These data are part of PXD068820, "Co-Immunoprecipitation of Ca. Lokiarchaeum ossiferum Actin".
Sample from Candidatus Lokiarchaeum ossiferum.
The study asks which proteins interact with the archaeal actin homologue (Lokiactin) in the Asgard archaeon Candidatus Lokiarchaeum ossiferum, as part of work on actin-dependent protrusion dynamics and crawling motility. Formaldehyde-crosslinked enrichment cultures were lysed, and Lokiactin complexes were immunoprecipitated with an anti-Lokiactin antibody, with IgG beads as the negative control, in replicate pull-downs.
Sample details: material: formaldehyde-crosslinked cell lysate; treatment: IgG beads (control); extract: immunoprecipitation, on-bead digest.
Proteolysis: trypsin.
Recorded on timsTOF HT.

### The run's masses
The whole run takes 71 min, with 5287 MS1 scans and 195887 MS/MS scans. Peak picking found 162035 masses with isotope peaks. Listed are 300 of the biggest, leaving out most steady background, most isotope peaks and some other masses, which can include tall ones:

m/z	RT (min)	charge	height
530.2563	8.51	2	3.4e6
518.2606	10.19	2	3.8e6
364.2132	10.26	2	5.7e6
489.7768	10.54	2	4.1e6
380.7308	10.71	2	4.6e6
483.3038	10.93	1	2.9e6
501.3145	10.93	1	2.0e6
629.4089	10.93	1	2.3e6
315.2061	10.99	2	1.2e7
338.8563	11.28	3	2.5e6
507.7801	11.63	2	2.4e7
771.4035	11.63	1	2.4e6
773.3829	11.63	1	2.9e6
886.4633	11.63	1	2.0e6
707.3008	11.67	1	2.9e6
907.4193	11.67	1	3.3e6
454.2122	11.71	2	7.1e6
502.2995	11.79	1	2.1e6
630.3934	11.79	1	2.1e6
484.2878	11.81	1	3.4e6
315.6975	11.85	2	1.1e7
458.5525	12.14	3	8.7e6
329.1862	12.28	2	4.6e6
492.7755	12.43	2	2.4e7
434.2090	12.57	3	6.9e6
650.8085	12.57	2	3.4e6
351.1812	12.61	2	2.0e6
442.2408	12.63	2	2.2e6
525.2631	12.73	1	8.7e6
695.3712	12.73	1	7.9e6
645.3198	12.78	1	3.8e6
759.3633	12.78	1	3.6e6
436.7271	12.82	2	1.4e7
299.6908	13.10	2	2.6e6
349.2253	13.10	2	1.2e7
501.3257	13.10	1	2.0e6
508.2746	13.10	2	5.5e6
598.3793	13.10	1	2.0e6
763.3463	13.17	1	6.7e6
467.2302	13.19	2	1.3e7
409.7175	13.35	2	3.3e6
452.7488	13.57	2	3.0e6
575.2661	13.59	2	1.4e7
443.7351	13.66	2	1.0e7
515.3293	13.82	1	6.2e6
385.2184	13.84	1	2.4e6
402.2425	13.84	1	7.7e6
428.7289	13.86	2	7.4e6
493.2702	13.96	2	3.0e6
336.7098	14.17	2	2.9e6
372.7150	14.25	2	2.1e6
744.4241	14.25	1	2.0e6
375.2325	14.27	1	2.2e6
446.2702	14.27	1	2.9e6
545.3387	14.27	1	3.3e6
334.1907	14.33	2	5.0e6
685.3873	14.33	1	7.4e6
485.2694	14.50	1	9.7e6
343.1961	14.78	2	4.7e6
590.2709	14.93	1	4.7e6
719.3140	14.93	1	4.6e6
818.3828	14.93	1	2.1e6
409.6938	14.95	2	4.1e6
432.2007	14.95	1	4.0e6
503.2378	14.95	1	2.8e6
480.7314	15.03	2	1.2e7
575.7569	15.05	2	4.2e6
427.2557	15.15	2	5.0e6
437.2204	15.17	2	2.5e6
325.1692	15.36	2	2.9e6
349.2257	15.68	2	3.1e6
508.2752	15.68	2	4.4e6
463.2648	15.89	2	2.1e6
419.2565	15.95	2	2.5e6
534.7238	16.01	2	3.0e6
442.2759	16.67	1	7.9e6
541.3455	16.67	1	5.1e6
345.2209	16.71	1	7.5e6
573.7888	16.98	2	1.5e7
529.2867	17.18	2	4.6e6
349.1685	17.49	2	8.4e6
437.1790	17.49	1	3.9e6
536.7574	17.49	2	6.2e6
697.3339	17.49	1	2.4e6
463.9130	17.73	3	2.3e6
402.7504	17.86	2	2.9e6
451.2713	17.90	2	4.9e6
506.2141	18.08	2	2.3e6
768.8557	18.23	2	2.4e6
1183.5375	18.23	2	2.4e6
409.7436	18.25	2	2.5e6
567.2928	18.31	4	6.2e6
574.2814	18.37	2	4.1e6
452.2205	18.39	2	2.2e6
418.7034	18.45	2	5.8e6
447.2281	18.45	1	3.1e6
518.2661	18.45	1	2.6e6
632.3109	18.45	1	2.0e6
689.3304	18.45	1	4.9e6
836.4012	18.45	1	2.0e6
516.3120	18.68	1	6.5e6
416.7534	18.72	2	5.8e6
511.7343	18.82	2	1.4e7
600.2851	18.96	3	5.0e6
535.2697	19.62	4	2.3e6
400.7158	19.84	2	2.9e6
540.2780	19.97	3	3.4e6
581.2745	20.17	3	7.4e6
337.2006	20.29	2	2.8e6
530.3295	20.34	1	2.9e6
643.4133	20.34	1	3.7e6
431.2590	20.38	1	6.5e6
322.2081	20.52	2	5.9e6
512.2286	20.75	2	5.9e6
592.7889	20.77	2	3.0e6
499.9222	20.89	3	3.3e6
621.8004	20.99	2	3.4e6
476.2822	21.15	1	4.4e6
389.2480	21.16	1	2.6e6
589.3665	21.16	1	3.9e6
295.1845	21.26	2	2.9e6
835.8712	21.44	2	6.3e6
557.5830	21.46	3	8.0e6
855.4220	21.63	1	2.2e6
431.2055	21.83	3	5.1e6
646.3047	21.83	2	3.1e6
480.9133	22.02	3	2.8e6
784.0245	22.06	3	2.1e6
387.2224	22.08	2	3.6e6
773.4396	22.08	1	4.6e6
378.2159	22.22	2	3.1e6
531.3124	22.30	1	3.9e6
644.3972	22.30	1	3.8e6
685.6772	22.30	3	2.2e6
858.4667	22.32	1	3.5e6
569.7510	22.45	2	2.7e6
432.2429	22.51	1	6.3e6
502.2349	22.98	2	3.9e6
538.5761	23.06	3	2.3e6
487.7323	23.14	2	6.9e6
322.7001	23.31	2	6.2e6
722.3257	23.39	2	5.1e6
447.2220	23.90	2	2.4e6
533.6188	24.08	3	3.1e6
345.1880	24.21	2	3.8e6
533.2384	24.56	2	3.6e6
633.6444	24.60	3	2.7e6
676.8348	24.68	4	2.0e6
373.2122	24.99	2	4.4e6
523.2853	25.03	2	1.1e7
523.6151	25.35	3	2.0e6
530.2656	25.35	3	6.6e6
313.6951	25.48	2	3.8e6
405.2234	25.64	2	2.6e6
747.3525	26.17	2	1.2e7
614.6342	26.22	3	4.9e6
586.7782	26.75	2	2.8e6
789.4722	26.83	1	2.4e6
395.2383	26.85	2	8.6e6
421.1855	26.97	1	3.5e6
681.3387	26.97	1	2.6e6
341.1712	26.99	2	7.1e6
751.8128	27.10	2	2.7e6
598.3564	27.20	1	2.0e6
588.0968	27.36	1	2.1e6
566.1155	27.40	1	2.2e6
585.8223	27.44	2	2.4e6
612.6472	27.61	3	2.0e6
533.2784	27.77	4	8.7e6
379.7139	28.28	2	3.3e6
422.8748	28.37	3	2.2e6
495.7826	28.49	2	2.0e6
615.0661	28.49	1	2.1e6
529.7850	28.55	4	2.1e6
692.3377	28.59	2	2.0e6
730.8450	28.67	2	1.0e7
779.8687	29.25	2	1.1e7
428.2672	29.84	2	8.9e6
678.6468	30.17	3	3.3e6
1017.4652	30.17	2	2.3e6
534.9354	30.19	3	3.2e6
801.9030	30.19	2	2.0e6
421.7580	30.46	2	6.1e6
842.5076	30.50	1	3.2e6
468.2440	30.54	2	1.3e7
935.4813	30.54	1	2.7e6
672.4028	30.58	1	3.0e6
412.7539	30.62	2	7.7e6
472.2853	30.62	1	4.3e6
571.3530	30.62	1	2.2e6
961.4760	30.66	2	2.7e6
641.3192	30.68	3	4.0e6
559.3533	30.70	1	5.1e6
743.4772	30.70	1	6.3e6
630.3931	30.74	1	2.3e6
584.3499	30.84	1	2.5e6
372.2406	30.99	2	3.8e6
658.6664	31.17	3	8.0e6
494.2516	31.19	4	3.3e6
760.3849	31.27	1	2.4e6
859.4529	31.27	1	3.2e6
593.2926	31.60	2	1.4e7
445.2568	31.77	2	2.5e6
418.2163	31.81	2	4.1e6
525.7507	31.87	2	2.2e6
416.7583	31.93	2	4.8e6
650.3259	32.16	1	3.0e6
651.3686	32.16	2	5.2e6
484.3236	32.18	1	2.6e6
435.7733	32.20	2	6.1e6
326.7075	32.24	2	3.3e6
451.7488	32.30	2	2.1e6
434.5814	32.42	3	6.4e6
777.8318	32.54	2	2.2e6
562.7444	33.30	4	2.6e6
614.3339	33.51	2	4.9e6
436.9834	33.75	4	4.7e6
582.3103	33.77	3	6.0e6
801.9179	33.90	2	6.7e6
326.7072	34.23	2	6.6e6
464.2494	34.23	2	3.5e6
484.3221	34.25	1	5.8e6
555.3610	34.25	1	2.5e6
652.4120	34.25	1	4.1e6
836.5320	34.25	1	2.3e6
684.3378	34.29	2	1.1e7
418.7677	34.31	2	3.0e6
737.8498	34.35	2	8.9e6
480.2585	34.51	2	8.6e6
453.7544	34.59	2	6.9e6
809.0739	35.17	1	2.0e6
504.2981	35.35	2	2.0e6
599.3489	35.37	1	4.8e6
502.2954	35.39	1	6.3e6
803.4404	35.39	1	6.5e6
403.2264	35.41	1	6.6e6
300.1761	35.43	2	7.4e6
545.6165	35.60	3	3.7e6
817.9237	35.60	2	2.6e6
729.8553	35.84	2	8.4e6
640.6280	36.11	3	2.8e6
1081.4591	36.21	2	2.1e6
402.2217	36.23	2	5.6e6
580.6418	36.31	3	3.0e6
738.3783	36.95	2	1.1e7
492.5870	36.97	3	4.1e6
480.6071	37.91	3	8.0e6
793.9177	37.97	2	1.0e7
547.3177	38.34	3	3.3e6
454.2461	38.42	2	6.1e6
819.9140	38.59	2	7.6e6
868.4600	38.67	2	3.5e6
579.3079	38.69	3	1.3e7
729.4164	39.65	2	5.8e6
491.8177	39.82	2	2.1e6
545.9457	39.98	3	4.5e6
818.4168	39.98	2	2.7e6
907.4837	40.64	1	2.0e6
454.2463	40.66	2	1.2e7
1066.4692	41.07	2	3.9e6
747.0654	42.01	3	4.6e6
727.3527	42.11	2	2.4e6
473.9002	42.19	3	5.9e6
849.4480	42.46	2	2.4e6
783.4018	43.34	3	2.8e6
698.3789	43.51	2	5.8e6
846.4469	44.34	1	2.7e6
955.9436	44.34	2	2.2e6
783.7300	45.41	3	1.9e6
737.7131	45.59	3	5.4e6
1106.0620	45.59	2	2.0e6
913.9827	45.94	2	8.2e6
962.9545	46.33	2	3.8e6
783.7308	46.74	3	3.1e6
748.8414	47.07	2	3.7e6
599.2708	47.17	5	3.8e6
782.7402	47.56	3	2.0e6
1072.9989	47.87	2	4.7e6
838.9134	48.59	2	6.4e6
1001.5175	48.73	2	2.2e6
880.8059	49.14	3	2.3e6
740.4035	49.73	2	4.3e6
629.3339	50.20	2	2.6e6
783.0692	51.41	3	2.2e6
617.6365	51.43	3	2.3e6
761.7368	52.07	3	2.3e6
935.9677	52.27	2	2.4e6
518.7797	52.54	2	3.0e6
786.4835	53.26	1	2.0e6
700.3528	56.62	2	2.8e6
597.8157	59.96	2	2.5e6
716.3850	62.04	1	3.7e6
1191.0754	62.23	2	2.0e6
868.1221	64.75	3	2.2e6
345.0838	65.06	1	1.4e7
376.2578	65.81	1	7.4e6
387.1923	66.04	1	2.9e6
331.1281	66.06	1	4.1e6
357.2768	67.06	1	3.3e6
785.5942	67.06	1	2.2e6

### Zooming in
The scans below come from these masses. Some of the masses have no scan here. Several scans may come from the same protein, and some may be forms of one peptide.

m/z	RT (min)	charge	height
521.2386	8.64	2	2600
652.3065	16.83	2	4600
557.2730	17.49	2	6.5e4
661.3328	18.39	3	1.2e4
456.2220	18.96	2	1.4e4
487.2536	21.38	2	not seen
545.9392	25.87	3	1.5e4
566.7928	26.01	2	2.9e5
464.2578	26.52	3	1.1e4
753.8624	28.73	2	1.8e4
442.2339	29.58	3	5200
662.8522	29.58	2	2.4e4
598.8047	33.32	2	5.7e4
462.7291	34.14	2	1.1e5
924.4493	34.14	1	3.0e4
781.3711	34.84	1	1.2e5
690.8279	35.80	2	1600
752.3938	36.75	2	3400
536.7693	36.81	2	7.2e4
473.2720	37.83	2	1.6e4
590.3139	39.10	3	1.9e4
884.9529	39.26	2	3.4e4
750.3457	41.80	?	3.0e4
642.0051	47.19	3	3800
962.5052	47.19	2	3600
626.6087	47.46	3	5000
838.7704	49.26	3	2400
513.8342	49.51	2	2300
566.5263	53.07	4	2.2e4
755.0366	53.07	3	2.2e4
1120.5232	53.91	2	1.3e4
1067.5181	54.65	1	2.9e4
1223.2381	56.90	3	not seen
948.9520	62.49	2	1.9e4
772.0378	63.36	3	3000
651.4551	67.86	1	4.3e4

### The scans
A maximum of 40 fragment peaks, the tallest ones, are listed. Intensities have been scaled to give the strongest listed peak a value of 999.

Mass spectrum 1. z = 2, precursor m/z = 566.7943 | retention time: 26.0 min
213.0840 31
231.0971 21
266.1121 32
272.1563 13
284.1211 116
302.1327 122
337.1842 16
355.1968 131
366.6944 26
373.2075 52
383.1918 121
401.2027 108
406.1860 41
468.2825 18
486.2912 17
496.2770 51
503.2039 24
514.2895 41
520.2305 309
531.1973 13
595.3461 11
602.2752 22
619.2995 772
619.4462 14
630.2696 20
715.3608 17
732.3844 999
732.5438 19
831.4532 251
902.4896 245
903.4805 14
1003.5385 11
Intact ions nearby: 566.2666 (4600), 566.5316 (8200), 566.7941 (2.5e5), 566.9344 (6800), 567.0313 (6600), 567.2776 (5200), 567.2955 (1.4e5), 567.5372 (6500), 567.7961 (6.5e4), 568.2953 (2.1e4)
Best hit: ETAVIVNC[+57.0215]AR [very high, 99%]
Fragment matches: 406.19 = y3, 520.23 = y4, 619.30 = y5, 732.38 = y6, 366.69 = y6++, 831.45 = y7, 902.49 = y8, 1003.54 = y9, 231.10 = b2, 302.13 = b3, 401.20 = b4, 514.29 = b5, 503.20 = y4-NH3, 602.28 = y5-NH3, 715.36 = y6-NH3, 213.08 = b2-H2O, 284.12 = b3-H2O, 383.19 = b4-H2O, 496.28 = b5-H2O, 595.35 = b6-H2O, 373.21 = a4, 486.29 = a5

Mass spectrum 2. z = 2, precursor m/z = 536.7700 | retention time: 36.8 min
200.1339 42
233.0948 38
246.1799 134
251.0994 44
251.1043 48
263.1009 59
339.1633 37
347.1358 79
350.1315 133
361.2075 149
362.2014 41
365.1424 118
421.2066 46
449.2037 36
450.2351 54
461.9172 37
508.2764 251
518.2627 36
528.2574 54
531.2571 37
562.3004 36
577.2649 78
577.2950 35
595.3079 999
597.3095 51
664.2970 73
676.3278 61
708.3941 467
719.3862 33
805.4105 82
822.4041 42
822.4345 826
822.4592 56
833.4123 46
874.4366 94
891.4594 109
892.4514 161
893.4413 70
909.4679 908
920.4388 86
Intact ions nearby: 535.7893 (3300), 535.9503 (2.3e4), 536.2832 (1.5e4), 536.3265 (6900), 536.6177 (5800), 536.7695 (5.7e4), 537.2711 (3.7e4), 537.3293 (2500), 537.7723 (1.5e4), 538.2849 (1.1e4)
Best hit: YSNISFDVK [very high, 99%]
Fragment matches: 246.18 = y2, 361.21 = y3, 508.28 = y4, 595.31 = y5, 708.39 = y6, 822.43 = y7, 909.47 = y8, 251.10 = b2, 365.14 = b3, 577.30 = y5-H2O, 805.41 = y7-NH3, 891.46 = y8-H2O, 233.09 = b2-H2O, 347.14 = b3-H2O, 528.26 = p-NH3++, 263.10 = FD internal, 350.13 = SFD internal, 449.20 = SFDV internal

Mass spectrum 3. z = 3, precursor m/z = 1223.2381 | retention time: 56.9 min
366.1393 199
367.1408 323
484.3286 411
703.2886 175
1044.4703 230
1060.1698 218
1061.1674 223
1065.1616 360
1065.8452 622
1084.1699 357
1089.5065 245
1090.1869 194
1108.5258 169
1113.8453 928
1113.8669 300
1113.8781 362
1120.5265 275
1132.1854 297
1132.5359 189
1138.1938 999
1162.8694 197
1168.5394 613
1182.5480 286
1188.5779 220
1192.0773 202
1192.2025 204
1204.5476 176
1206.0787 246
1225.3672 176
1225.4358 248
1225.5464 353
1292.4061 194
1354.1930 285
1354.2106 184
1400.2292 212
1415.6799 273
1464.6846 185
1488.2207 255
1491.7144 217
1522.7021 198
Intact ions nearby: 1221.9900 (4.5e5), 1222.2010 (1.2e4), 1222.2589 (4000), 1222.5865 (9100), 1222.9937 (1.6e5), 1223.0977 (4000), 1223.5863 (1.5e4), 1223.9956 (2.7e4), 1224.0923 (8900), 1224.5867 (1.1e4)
Best hit: none found

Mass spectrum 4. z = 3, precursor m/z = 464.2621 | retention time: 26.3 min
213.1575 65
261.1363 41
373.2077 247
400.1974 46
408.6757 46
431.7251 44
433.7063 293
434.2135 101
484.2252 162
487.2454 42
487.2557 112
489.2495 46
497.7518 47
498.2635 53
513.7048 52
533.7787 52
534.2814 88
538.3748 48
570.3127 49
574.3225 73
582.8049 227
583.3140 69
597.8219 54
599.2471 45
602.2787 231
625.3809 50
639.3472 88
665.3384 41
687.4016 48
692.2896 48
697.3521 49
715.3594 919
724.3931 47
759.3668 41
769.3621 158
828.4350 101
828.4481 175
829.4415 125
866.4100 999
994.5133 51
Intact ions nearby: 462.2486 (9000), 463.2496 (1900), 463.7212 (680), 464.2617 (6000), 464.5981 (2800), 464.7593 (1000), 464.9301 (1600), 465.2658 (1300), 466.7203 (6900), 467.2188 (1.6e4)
Best hit: LIVAKPGLDGHDR [very high, 99%]
Fragment matches: 484.23 = y4, 599.25 = y5, 769.36 = y7, 866.41 = y8, 433.71 = y8++, 994.51 = y9, 497.75 = y9++, 582.80 = y11++, 639.35 = y12++, 489.25 = y9-NH3++, 213.16 = IV internal

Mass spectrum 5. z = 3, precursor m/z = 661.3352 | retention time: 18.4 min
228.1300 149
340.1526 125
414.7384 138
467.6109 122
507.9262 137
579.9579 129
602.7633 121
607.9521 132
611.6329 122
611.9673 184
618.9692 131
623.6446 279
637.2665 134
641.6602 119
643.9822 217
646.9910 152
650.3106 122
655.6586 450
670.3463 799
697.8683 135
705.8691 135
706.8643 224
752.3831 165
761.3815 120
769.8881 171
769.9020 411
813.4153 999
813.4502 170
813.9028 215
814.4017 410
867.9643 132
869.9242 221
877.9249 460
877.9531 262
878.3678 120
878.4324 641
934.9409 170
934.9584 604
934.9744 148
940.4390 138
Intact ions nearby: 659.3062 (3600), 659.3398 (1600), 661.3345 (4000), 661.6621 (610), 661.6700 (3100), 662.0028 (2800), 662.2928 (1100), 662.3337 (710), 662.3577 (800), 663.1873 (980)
Best hit: not identified

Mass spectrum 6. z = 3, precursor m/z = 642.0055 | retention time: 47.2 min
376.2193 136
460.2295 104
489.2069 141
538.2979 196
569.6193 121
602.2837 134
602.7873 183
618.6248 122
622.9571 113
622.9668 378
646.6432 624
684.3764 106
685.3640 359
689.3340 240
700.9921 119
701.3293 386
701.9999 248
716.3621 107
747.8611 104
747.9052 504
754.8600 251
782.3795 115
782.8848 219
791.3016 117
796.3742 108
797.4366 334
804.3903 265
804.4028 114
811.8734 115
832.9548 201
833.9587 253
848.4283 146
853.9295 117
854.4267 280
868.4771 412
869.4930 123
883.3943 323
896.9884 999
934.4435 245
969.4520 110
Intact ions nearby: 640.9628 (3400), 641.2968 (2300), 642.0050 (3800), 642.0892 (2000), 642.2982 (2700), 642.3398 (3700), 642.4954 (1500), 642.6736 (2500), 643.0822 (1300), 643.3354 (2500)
Best hit: MGAAVETYRIEPIAFGAK [high, 90%]
Fragment matches: 747.91 = y13++, 797.44 = y14++, 832.95 = y15++, 868.48 = y16++, 896.99 = y17++, 716.36 = b13++, 853.93 = b16++, 602.28 = b11-H2O++, 602.79 = b11-NH3++

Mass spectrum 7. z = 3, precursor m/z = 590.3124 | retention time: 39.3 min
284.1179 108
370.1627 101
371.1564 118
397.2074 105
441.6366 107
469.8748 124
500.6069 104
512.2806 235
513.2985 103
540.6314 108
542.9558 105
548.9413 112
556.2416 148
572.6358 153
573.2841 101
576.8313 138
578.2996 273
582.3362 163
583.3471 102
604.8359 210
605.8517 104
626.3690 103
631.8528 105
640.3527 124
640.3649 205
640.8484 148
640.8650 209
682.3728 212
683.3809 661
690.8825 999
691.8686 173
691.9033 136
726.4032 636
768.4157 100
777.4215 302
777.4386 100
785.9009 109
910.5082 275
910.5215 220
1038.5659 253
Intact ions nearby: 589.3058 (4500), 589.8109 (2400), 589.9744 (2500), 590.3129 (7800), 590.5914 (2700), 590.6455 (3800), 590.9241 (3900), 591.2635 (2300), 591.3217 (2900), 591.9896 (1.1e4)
Best hit: DTTATAGLQNLTQLHGK [very high, 99%]
Fragment matches: 582.34 = y5, 683.38 = y6, 910.51 = y8, 1038.57 = y9, 604.84 = y11++, 640.36 = y12++, 690.88 = y13++, 726.40 = y14++, 631.85 = y12-NH3++, 682.37 = y13-NH3++, 768.42 = y15-NH3++, 371.16 = b4-H2O, 640.87 = y12++ isotope

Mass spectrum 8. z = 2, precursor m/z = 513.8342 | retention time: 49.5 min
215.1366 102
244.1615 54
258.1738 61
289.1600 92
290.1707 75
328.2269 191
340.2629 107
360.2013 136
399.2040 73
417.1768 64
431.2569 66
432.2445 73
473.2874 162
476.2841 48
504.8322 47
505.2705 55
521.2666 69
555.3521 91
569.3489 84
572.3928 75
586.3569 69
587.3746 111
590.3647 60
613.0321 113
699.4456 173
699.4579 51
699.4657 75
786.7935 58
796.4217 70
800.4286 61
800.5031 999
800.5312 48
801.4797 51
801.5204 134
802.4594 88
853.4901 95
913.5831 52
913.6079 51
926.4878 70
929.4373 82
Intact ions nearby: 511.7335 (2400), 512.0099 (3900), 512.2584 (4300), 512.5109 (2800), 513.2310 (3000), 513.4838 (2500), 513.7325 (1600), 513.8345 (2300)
Best hit: IITLILAGGR [very high, 99%]
Fragment matches: 289.16 = y3, 360.20 = y4, 473.29 = y5, 586.36 = y6, 699.45 = y7, 800.50 = y8, 913.58 = y9, 328.23 = b3, 569.35 = y6-NH3, 504.83 = p-H2O++, 340.26 = LIL internal

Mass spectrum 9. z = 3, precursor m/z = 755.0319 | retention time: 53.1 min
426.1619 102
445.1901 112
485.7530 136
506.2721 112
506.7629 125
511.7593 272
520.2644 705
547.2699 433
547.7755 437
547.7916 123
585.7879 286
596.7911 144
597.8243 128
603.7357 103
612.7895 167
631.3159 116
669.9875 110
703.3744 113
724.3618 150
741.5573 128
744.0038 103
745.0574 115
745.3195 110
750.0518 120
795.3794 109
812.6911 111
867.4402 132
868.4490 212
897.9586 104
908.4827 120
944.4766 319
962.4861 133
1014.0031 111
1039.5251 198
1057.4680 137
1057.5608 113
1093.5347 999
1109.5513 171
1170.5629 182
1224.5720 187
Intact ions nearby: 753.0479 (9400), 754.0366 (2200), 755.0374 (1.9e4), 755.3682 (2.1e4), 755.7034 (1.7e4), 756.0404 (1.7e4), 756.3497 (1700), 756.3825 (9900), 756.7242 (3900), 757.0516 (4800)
Best hit: HTKDELIAMMPEYDAMIVR [high, 90%]
Fragment matches: 867.44 = y7, 1093.53 = y9, 547.27 = y9++, 1224.57 = y10, 612.79 = y10++, 724.36 = b6, 908.48 = b8, 1039.53 = b9, 520.26 = b9++, 1170.56 = b10, 585.79 = b10++, 547.78 = y9++ isotope

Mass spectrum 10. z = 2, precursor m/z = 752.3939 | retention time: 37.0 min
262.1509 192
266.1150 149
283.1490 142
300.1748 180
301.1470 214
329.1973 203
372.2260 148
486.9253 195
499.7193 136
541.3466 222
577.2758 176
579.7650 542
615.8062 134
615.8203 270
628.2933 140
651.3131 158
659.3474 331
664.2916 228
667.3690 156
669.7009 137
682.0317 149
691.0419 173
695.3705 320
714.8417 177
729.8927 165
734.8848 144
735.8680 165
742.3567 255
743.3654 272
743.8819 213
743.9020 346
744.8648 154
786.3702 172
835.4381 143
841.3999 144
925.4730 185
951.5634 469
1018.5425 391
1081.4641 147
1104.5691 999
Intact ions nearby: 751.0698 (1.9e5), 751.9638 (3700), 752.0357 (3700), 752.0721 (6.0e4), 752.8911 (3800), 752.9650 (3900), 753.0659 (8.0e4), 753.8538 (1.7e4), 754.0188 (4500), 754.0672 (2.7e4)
Best hit: VSNVSSM[+15.9949]EIVLGPR [high, 90%]
Fragment matches: 329.20 = y3, 541.35 = y5, 1104.57 = y10, 659.35 = y12++, 301.15 = b3, 743.88 = p-NH3++

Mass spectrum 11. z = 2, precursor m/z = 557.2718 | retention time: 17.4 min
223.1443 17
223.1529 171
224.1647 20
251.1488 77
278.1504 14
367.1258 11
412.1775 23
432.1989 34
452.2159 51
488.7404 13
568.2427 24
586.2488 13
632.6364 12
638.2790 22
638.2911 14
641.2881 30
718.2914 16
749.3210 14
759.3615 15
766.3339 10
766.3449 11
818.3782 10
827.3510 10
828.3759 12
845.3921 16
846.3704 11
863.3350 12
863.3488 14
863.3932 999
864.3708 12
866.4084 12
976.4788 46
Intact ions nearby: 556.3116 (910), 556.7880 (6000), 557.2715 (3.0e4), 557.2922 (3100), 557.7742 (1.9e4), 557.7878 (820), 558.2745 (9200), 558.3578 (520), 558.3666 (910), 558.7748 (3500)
Best hit: HIPQADSSMK [very high, 99%]
Fragment matches: 278.15 = y2, 452.22 = y4, 638.28 = y6, 766.34 = y7, 863.39 = y8, 432.20 = y8++, 976.48 = y9, 488.74 = y9++, 251.15 = b2, 749.32 = y7-NH3, 845.39 = y8-H2O, 846.37 = y8-NH3, 818.38 = b8-H2O, 223.15 = a2, 586.25 = PQADSS internal

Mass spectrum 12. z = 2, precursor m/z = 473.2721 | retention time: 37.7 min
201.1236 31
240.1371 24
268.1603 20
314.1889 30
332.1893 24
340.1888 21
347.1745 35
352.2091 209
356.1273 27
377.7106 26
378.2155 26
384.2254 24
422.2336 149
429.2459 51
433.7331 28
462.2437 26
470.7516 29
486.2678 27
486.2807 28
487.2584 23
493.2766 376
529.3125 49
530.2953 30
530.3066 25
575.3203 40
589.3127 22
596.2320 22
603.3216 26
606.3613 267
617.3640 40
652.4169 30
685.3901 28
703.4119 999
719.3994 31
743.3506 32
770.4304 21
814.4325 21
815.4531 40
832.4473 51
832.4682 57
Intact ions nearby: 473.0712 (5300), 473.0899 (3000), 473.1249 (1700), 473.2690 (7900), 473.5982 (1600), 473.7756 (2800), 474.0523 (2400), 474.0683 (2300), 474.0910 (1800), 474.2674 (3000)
Best hit: IEPIAFGAK [very high, 99%]
Fragment matches: 422.23 = y4, 493.28 = y5, 606.36 = y6, 703.41 = y7, 352.21 = y7++, 832.45 = y8, 340.19 = b3, 201.12 = y2-NH3, 814.43 = y8-H2O, 429.25 = PIAF internal, 486.27 = PIAFG internal

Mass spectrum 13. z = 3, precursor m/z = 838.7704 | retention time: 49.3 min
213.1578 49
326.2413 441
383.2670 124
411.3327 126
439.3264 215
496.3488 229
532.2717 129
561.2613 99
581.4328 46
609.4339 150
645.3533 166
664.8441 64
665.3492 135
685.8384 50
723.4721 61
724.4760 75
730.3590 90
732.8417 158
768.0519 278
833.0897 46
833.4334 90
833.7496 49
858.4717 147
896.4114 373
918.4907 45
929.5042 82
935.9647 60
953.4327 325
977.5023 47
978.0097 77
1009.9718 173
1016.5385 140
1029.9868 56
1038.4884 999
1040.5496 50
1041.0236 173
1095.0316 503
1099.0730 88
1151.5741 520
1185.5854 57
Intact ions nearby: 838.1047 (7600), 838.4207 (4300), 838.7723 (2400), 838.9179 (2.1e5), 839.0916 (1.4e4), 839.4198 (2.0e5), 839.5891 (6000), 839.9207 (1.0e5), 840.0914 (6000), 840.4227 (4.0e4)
Best hit: IVLIGINPTEPHTGYGYIEEGNK [high, 90%]
Fragment matches: 732.84 = y13++, 896.41 = y16++, 953.43 = y17++, 1009.97 = y18++, 1038.49 = y19++, 1095.03 = y20++, 730.36 = y20+++, 1151.57 = y21++, 768.05 = y21+++, 213.16 = b2, 326.24 = b3, 439.33 = b4, 496.35 = b5, 609.43 = b6, 723.47 = b7, 1099.07 = b20++, 1029.99 = y19-NH3++, 411.33 = a4, 833.09 = p-NH3+++, 383.27 = VLIG internal

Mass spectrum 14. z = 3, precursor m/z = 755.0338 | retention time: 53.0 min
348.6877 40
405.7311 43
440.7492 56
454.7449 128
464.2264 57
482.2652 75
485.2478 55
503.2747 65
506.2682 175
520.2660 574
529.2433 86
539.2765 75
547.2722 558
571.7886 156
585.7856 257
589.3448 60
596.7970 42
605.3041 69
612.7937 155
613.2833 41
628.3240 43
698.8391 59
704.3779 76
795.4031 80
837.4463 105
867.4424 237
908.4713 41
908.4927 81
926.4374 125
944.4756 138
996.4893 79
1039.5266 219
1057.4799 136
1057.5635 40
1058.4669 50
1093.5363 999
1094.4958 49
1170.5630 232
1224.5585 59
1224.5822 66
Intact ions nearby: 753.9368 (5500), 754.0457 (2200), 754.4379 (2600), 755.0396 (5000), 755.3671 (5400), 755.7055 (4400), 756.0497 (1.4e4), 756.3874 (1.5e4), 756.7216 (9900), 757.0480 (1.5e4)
The same precursor as scan 9 and at about the same time. Recurring here: that scan's b9++, b10, b10++, y7, y9, y9++, y10 and y10++.
Best hit: HTKDELIAMMPEYDAMIVR [high, 90%]
Fragment matches: 589.34 = y5, 704.38 = y6, 867.44 = y7, 996.49 = y8, 1093.54 = y9, 547.27 = y9++, 1224.58 = y10, 612.79 = y10++, 837.45 = b7, 908.49 = b8, 454.74 = b8++, 1039.53 = b9, 520.27 = b9++, 1170.56 = b10, 585.79 = b10++, 698.84 = b12++, 464.23 = b4-H2O

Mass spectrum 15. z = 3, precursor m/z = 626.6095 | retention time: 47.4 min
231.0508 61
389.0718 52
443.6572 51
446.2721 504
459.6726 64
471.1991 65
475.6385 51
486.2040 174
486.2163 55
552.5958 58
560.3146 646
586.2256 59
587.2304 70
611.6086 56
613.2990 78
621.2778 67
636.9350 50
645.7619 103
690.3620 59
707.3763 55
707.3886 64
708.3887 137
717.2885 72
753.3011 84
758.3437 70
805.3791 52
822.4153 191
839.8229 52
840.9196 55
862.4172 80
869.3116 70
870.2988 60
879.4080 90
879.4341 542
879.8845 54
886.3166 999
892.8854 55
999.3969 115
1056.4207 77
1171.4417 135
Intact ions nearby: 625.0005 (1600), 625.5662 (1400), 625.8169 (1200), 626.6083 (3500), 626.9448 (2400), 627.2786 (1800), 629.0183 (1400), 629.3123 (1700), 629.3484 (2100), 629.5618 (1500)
Best hit: SNMHWDDIGDFNAISR [high, 90%]
Fragment matches: 446.27 = y4, 560.31 = y5, 707.39 = y6, 822.42 = y7, 879.43 = y8, 886.32 = b7, 443.66 = b7++, 999.40 = b8, 1056.42 = b9, 1171.44 = b10, 586.23 = b10++, 690.36 = y6-NH3, 805.38 = y7-NH3, 862.42 = y8-NH3

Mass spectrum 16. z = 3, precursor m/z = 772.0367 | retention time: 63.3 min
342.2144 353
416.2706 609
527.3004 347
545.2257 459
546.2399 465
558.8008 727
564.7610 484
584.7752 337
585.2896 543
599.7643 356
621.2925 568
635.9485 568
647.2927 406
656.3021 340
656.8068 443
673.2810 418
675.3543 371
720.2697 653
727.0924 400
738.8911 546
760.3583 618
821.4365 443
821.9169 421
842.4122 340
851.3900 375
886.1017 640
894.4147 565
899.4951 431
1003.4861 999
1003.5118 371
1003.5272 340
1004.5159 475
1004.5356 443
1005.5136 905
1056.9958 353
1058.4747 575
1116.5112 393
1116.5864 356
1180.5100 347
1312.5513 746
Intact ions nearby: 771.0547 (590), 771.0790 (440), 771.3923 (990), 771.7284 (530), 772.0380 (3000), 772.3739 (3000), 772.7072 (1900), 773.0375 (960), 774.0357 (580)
Best hit: EAEGGTQPLEDAITDLEEIQR [low, 60%]
Fragment matches: 416.27 = y3, 1003.51 = y8, 1116.59 = y9, 558.80 = y9++, 821.44 = y14++, 545.23 = b6, 673.28 = b7, 527.30 = y4-H2O, 1180.51 = b12-H2O

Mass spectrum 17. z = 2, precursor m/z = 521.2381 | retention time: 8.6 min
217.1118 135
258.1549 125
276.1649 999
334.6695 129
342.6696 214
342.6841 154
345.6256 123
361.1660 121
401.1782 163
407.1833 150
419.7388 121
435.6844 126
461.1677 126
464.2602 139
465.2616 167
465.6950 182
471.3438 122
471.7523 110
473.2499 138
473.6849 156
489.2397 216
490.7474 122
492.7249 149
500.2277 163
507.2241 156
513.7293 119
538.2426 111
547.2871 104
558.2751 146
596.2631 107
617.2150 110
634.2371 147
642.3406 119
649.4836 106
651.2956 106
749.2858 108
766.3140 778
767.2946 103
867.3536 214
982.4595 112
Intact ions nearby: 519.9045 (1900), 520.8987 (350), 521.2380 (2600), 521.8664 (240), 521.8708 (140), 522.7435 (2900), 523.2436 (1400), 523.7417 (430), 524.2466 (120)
Best hit: [+42.0106]-GEEHRDTR [moderate, 75%]
Fragment matches: 276.16 = y2, 547.29 = y4, 342.68 = y5++, 651.30 = b5, 766.31 = b6, 867.35 = b7, 258.15 = y2-H2O, 749.29 = b6-NH3

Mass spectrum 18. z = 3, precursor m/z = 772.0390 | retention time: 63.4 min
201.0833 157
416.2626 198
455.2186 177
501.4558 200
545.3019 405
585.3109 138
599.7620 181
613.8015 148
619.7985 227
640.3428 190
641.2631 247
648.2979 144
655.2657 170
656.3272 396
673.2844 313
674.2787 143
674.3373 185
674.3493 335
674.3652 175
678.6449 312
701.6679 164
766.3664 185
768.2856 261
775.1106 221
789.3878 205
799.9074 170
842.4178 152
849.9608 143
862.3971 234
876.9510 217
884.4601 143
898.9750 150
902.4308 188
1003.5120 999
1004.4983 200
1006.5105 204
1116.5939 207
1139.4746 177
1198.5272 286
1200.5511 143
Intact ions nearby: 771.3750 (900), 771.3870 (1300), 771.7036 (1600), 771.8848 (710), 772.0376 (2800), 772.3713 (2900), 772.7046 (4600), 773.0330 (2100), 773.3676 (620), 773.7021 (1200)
Best hit: EAEGGTQPLEDAITDLEEIQR [high, 90%]
Fragment matches: 416.26 = y3, 545.30 = y4, 674.35 = y5, 1003.51 = y8, 1116.59 = y9, 673.28 = b7, 1198.53 = b12, 884.46 = y7-H2O, 585.31 = y10-H2O++, 876.95 = y15-NH3++, 655.27 = b7-H2O, 766.37 = p-NH3+++, 455.22 = PLED internal

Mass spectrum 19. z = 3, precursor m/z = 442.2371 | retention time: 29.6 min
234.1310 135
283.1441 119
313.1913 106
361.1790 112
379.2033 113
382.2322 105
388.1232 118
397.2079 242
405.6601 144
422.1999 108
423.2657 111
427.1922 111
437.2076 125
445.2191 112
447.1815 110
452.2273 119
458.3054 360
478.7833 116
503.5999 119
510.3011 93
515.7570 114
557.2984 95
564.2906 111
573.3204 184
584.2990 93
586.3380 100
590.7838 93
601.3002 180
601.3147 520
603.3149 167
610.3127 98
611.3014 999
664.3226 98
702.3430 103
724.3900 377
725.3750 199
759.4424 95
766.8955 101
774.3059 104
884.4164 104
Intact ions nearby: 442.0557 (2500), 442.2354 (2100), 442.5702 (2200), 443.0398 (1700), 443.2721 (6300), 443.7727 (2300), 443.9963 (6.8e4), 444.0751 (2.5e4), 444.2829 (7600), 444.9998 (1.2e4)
Best hit: KIAGAC[+57.0215]IDVYSK [high, 90%]
Fragment matches: 397.21 = y3, 611.30 = y5, 724.39 = y6, 884.42 = y7, 601.31 = b6, 379.20 = y3-H2O, 423.27 = b5-H2O, 573.32 = a6

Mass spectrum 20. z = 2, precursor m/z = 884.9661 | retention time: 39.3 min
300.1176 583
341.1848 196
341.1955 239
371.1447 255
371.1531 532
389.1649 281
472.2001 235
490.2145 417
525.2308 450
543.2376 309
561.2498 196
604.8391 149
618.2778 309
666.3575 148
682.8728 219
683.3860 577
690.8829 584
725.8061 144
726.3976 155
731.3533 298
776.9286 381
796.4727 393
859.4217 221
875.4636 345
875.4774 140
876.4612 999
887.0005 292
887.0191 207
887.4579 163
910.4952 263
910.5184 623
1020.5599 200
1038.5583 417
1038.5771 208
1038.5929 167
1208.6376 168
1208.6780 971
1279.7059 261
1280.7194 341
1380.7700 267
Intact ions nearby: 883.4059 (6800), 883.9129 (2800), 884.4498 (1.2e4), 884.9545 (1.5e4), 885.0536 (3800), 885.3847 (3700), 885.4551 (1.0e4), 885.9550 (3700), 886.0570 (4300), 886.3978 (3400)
Same neutral mass as scan 7, in a different charge state and at about the same time. Recurring here: that scan's y6, y8, y9, y11++, y13++ and y14++.
Best hit: DTTATAGLQNLTQLHGK [very high, 99%]
Fragment matches: 341.20 = y3, 683.39 = y6, 796.47 = y7, 910.52 = y8, 1038.58 = y9, 1208.68 = y11, 604.84 = y11++, 1279.71 = y12, 1380.77 = y13, 690.88 = y13++, 726.40 = y14++, 776.93 = y15++, 389.16 = b4, 490.21 = b5, 561.25 = b6, 618.28 = b7, 731.35 = b8, 859.42 = b9, 666.36 = y6-NH3, 1020.56 = y9-H2O, 300.12 = b3-H2O, 371.15 = b4-H2O, 472.20 = b5-H2O, 543.24 = b6-H2O, 876.46 = p-NH3++, 1280.72 = y12 isotope

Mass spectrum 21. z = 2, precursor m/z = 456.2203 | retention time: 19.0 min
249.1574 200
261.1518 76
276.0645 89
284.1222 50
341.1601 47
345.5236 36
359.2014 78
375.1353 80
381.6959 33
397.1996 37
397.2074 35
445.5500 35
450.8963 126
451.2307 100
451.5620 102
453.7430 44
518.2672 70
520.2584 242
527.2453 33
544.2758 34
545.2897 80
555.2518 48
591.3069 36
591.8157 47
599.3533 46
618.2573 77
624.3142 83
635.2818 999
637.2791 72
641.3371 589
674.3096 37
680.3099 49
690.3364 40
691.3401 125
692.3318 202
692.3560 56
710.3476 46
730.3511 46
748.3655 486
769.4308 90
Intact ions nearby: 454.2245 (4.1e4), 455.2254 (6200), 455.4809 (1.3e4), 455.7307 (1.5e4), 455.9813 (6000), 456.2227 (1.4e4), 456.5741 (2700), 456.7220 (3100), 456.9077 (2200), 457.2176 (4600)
Best hit: YIDC[+57.0215]VNK [high, 95%]
Fragment matches: 261.15 = y2, 520.26 = y4, 635.28 = y5, 748.37 = y6, 618.26 = y5-NH3, 730.35 = y6-H2O, 249.16 = a2, 276.06 = DC[+57.0215] internal, 375.14 = DC[+57.0215]V internal

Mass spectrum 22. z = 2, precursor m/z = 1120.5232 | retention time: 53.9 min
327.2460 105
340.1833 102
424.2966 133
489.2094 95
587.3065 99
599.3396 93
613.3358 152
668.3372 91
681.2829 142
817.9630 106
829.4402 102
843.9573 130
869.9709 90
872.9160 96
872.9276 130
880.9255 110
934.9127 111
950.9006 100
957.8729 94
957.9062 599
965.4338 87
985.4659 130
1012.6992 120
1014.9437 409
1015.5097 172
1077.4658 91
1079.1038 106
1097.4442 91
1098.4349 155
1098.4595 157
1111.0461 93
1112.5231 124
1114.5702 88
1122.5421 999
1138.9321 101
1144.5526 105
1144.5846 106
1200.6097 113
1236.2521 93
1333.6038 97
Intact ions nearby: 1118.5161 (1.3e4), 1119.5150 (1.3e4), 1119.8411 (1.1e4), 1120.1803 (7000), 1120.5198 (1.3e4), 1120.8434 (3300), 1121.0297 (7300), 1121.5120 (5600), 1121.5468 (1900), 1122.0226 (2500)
Best hit: LVLPENYWQGPDFTGSC[+57.0215]EK [high, 90%]
Fragment matches: 681.28 = y6, 1097.44 = y10, 957.91 = y16++, 829.44 = b7, 1015.51 = b8, 1200.61 = b10

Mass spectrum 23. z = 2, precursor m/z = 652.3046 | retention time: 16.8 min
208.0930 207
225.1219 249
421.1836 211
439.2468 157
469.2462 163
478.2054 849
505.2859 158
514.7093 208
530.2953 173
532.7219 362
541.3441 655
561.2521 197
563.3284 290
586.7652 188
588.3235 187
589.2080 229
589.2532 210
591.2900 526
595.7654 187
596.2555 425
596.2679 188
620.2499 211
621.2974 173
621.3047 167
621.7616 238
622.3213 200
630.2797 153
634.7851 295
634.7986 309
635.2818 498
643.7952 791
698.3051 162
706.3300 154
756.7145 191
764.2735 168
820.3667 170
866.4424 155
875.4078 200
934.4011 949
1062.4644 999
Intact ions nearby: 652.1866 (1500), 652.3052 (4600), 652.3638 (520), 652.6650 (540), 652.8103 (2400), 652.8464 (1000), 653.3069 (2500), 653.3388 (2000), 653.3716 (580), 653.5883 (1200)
Best hit: LQQNDNIGC[+57.0215]NK [very high, 99%]
Fragment matches: 421.18 = y3, 478.21 = y4, 591.29 = y5, 820.37 = y7, 934.40 = y8, 1062.46 = y9, 595.77 = y10++, 586.77 = y10-H2O++, 225.12 = b2-NH3, 643.80 = p-NH3++, 596.27 = y10++ isotope

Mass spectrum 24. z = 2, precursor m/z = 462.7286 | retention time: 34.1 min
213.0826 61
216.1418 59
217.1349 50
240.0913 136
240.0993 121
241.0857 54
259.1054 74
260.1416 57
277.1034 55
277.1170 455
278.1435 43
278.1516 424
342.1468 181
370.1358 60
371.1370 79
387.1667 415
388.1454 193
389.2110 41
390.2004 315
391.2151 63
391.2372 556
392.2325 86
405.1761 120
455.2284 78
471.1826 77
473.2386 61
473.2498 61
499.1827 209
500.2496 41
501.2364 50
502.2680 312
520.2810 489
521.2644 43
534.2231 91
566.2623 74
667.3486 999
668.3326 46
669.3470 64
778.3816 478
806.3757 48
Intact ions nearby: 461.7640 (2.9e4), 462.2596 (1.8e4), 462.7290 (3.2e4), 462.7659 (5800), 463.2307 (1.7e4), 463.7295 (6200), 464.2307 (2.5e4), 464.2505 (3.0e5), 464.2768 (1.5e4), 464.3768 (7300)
Best hit: EQFEIMK [very high, 99%]
Fragment matches: 278.15 = y2, 391.24 = y3, 520.28 = y4, 667.35 = y5, 405.18 = b3, 534.22 = b4, 260.14 = y2-H2O, 502.27 = y4-H2O, 778.38 = y6-NH3, 240.10 = b2-H2O, 241.09 = b2-NH3, 387.17 = b3-H2O, 388.15 = b3-NH3, 259.11 = FE-H2O internal, 277.12 = FE internal, 390.20 = FEI internal

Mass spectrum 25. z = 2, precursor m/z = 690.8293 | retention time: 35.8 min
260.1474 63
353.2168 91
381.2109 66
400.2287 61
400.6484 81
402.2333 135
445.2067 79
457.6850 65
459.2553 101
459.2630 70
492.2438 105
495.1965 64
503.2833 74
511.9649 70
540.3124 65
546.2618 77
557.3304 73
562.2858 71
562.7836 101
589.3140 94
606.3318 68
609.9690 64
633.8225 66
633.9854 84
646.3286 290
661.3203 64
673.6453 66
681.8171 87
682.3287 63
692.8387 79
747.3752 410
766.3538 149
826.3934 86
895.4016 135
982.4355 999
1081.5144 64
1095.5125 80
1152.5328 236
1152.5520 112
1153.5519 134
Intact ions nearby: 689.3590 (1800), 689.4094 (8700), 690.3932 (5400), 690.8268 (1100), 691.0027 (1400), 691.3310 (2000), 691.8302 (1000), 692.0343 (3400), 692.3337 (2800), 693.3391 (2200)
Best hit: EVGISEC[+57.0215]FGPGTK [very high, 99%]
Fragment matches: 402.23 = y4, 459.26 = y5, 766.35 = y7, 895.40 = y8, 982.44 = y9, 1095.51 = y10, 1152.53 = y11, 381.21 = b4-H2O, 681.82 = p-H2O++

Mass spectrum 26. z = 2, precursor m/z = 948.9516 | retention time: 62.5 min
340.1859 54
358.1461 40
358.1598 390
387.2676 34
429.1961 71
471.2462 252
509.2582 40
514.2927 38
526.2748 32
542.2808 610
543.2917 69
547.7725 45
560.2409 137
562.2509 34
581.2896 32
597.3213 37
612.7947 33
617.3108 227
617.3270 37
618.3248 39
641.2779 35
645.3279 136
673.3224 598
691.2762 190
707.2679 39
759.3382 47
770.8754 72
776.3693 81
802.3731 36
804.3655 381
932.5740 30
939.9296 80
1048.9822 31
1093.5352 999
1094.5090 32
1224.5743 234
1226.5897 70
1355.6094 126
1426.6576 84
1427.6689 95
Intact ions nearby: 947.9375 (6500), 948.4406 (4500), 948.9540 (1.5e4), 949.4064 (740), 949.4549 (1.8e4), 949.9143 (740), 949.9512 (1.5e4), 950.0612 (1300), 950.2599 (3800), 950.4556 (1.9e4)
Against scan 9, this peptide measures about 366.19 Da lighter. Recurring here: scan 9's y9, y10 and y10++. Moved by the same mass: scan 9's b10 to 804.37 (b7 here).
Best hit: DELIAMMPEYDAMIVR [high, 90%]
Fragment matches: 387.27 = y3, 1093.54 = y9, 1224.57 = y10, 612.79 = y10++, 1355.61 = y11, 1426.66 = y12, 358.16 = b3, 471.25 = b4, 542.28 = b5, 673.32 = b6, 804.37 = b7, 645.33 = a6, 776.37 = a7, 939.93 = p-H2O++, 358.15 = MPE internal, 707.27 = PEYDAM internal, 1427.67 = y12 isotope

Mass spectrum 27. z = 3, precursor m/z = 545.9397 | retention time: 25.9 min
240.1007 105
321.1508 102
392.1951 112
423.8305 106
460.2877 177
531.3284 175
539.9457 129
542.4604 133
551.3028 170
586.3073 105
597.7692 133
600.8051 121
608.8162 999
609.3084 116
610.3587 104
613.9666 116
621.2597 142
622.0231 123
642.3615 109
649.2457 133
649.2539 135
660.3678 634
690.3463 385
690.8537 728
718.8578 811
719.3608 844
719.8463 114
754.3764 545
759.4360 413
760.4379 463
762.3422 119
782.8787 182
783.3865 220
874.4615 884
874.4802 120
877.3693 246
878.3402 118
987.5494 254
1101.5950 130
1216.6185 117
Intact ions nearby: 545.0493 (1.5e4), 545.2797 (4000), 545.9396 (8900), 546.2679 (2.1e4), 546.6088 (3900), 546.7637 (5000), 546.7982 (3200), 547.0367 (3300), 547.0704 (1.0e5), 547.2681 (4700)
Best hit: AGAGYN[+0.9840]NIDVEAANKK [high, 95%]
Fragment matches: 460.29 = y4, 531.33 = y5, 660.37 = y6, 759.44 = y7, 874.46 = y8, 987.55 = y9, 1101.60 = y10, 551.30 = y10++, 1216.62 = y11, 608.82 = y11++, 690.35 = y12++, 718.86 = y13++, 754.38 = y14++, 782.88 = y15++, 649.25 = b7, 762.34 = b8, 877.37 = b9, 642.36 = y6-H2O, 621.26 = a7, 719.36 = y13++ isotope, 783.39 = y15++ isotope

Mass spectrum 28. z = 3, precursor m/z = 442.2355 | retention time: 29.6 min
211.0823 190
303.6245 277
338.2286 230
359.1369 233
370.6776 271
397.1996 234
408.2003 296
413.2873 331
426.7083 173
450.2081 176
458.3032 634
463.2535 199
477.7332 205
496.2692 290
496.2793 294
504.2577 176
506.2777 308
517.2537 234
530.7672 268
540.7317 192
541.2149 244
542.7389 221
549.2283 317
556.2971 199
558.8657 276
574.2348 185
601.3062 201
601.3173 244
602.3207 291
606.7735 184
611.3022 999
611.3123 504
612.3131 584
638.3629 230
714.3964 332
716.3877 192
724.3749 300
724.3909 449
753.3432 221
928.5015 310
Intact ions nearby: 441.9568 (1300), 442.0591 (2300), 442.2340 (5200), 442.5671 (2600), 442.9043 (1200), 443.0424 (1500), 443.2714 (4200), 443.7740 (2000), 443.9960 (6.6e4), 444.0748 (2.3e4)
Same precursor as scan 19 and at about the same time. Shared peaks include that scan's b6, y5 and y6.
Best hit: KIAGAC[+57.0215]IDVYSK [high, 90%]
Fragment matches: 496.28 = y4, 611.30 = y5, 724.39 = y6, 601.32 = b6, 714.40 = b7, 928.50 = b9

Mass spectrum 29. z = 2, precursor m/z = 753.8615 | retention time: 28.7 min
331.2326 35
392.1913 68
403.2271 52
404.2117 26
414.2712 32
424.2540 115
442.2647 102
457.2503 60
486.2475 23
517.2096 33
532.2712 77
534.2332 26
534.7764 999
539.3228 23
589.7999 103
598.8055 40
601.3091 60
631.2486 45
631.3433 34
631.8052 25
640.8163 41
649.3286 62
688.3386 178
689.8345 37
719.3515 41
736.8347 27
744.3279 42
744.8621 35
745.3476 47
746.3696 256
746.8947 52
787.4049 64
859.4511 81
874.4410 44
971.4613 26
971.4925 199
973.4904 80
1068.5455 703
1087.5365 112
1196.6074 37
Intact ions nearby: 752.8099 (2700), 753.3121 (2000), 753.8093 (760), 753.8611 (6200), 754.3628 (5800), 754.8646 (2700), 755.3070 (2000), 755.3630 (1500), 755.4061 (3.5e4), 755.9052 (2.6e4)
Best hit: AGAGYNNIDVEAANK [very high, 99%]
Fragment matches: 403.23 = y4, 532.27 = y5, 631.34 = y6, 746.37 = y7, 859.45 = y8, 973.49 = y9, 1087.54 = y10, 689.83 = y13++, 534.23 = b6, 517.21 = b6-NH3, 631.25 = b7-NH3, 744.33 = b8-NH3, 744.86 = p-H2O++, 745.35 = p-NH3++

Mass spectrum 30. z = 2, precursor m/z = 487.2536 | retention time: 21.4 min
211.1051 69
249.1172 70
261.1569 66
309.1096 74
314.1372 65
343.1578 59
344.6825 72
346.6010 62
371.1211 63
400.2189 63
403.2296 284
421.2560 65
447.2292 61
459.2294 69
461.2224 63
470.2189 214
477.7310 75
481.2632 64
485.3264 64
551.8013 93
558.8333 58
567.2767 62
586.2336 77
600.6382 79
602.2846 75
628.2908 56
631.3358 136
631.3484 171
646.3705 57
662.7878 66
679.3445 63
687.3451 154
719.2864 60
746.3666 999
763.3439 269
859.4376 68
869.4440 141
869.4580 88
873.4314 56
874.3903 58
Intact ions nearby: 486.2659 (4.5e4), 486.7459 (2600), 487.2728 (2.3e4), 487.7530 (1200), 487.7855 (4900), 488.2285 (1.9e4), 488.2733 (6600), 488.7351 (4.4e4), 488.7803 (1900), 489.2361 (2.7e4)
Against scan 29, the neutral mass is about 533.22 Da lighter. Recurring here: scan 29's y4, y6, y7 and y8.
Best hit: NIDVEAANK [very high, 99%]
Fragment matches: 261.16 = y2, 403.23 = y4, 631.34 = y6, 746.37 = y7, 859.44 = y8, 343.16 = b3, 211.11 = b2-NH3

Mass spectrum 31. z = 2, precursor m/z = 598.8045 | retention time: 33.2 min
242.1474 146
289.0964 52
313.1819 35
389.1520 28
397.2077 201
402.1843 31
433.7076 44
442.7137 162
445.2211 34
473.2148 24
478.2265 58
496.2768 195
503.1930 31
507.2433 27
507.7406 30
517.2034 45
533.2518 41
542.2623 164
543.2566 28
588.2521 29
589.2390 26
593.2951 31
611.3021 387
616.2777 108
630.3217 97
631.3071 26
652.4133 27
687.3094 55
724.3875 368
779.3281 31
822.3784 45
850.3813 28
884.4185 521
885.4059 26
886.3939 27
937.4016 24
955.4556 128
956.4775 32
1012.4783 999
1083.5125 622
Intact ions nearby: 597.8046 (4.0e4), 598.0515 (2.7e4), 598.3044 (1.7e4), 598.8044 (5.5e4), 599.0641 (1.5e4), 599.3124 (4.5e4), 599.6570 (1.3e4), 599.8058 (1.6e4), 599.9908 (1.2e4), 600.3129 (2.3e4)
Compared with scan 28, this peptide measures about 128.09 Da lighter. The peaks in common include scan 28's y4, y5 and y6. Shifted by that mass: scan 28's b6 to 473.21 (b5 here).
Best hit: IAGAC[+57.0215]IDVYSK [very high, 99%]
Fragment matches: 397.21 = y3, 496.28 = y4, 611.30 = y5, 724.39 = y6, 884.42 = y7, 442.71 = y7++, 955.46 = y8, 478.23 = y8++, 1012.48 = y9, 1083.51 = y10, 542.26 = y10++, 242.15 = b3, 313.18 = b4, 473.21 = b5, 593.30 = y5-H2O, 433.71 = y7-H2O++, 533.25 = y10-H2O++, 445.22 = a5, 289.10 = GAC[+57.0215] internal, 389.15 = C[+57.0215]ID internal

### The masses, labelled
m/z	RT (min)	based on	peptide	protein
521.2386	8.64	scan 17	[+42.0106]-GEEHRDTR (uncertain)	albA, if the peptide is right
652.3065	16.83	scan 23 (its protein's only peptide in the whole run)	LQQNDNIGC[+57.0215]NK	Knr4/Smi1-like domain-containing protein (A0ABY6I0U5) (rests on one peptide)
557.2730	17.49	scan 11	HIPQADSSMK	Glyoxylate reductase (A0ABY6HQJ2)
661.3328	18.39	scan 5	unassigned	-
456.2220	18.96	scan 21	YIDC[+57.0215]VNK	Glyoxylate reductase (A0ABY6HQJ2)
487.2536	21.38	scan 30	NIDVEAANK	Glyoxylate reductase (A0ABY6HQJ2)
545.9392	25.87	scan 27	AGAGYN[+0.9840]NIDVEAANKK	Glyoxylate reductase (A0ABY6HQJ2)
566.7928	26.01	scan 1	ETAVIVNC[+57.0215]AR	Glyoxylate reductase (A0ABY6HQJ2)
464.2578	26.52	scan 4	LIVAKPGLDGHDR	Fused isobutyryl-CoA mutase (A0ABY6HZ21)
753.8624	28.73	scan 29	AGAGYNNIDVEAANK	Glyoxylate reductase (A0ABY6HQJ2)
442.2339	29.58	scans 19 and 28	KIAGAC[+57.0215]IDVYSK	Glyoxylate reductase (A0ABY6HQJ2)
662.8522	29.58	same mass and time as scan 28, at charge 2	KIAGAC[+57.0215]IDVYSK	Glyoxylate reductase (A0ABY6HQJ2)
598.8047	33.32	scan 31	IAGAC[+57.0215]IDVYSK	Glyoxylate reductase (A0ABY6HQJ2)
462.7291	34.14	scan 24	EQFEIMK	Glyoxylate reductase (A0ABY6HQJ2)
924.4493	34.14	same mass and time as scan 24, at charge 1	EQFEIMK	Glyoxylate reductase (A0ABY6HQJ2)
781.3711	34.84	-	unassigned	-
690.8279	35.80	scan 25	EVGISEC[+57.0215]FGPGTK	Fused isobutyryl-CoA mutase (A0ABY6HZ21)
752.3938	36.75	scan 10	VSNVSSM[+15.9949]EIVLGPR	albA
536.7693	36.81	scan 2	YSNISFDVK	Glyoxylate reductase (A0ABY6HQJ2)
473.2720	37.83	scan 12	IEPIAFGAK	Elongation factor 1-beta (A0ABY6HUP3)
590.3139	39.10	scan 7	DTTATAGLQNLTQLHGK	Bifunctional purine biosynthesis protein PurH (A0ABY6HNS5)
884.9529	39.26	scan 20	DTTATAGLQNLTQLHGK	Bifunctional purine biosynthesis protein PurH (A0ABY6HNS5)
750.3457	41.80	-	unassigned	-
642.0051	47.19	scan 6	MGAAVETYRIEPIAFGAK	Elongation factor 1-beta (A0ABY6HUP3)
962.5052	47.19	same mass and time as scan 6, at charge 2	MGAAVETYRIEPIAFGAK	Elongation factor 1-beta (A0ABY6HUP3)
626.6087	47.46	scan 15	SNMHWDDIGDFNAISR	Mannose-1-phosphate guanylyltransferase (A0ABY6HZE0)
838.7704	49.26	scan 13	IVLIGINPTEPHTGYGYIEEGNK	Mannose-1-phosphate guanylyltransferase (A0ABY6HZE0)
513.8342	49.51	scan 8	IITLILAGGR	Mannose-1-phosphate guanylyltransferase (A0ABY6HZE0)
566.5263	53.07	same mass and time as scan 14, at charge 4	HTKDELIAMMPEYDAMIVR	Glyoxylate reductase (A0ABY6HQJ2)
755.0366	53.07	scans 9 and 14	HTKDELIAMMPEYDAMIVR	Glyoxylate reductase (A0ABY6HQJ2)
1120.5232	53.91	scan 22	LVLPENYWQGPDFTGSC[+57.0215]EK	rpo3
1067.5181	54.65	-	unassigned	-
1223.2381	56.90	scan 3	unassigned	-
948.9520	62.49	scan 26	DELIAMMPEYDAMIVR	Glyoxylate reductase (A0ABY6HQJ2)
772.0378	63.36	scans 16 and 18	EAEGGTQPLEDAITDLEEIQR	Elongation factor 1-beta (A0ABY6HUP3)
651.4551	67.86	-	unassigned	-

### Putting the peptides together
- Scans 1, 2, 9, 11, 14, 19, 21, 24, 26, 27, 28, 29, 30 and 31: 12 peptides of Glyoxylate reductase (NEF87_002044, A0ABY6HQJ2). These scans cover residues 24-32, 35-53, 75-90, 119-128, 220-236, 253-264 and 314-320 of its 325 residues.
- Scans 4 and 25: 2 peptides of Fused isobutyryl-CoA mutase (NEF87_005035, A0ABY6HZ21). These scans cover residues 7-19 and 105-117 of its 131 residues.
- Scans 6, 12 and 18: 3 peptides of Elongation factor 1-beta (NEF87_002357, A0ABY6HUP3). These scans cover residues 41-58 and 68-88 of its 98 residues. Scan 16 may belong here too.
- Scans 8, 13 and 15: 3 peptides of Mannose-1-phosphate guanylyltransferase (NEF87_004241, A0ABY6HZE0). These scans cover residues 6-15, 137-159 and 258-273 of its 344 residues.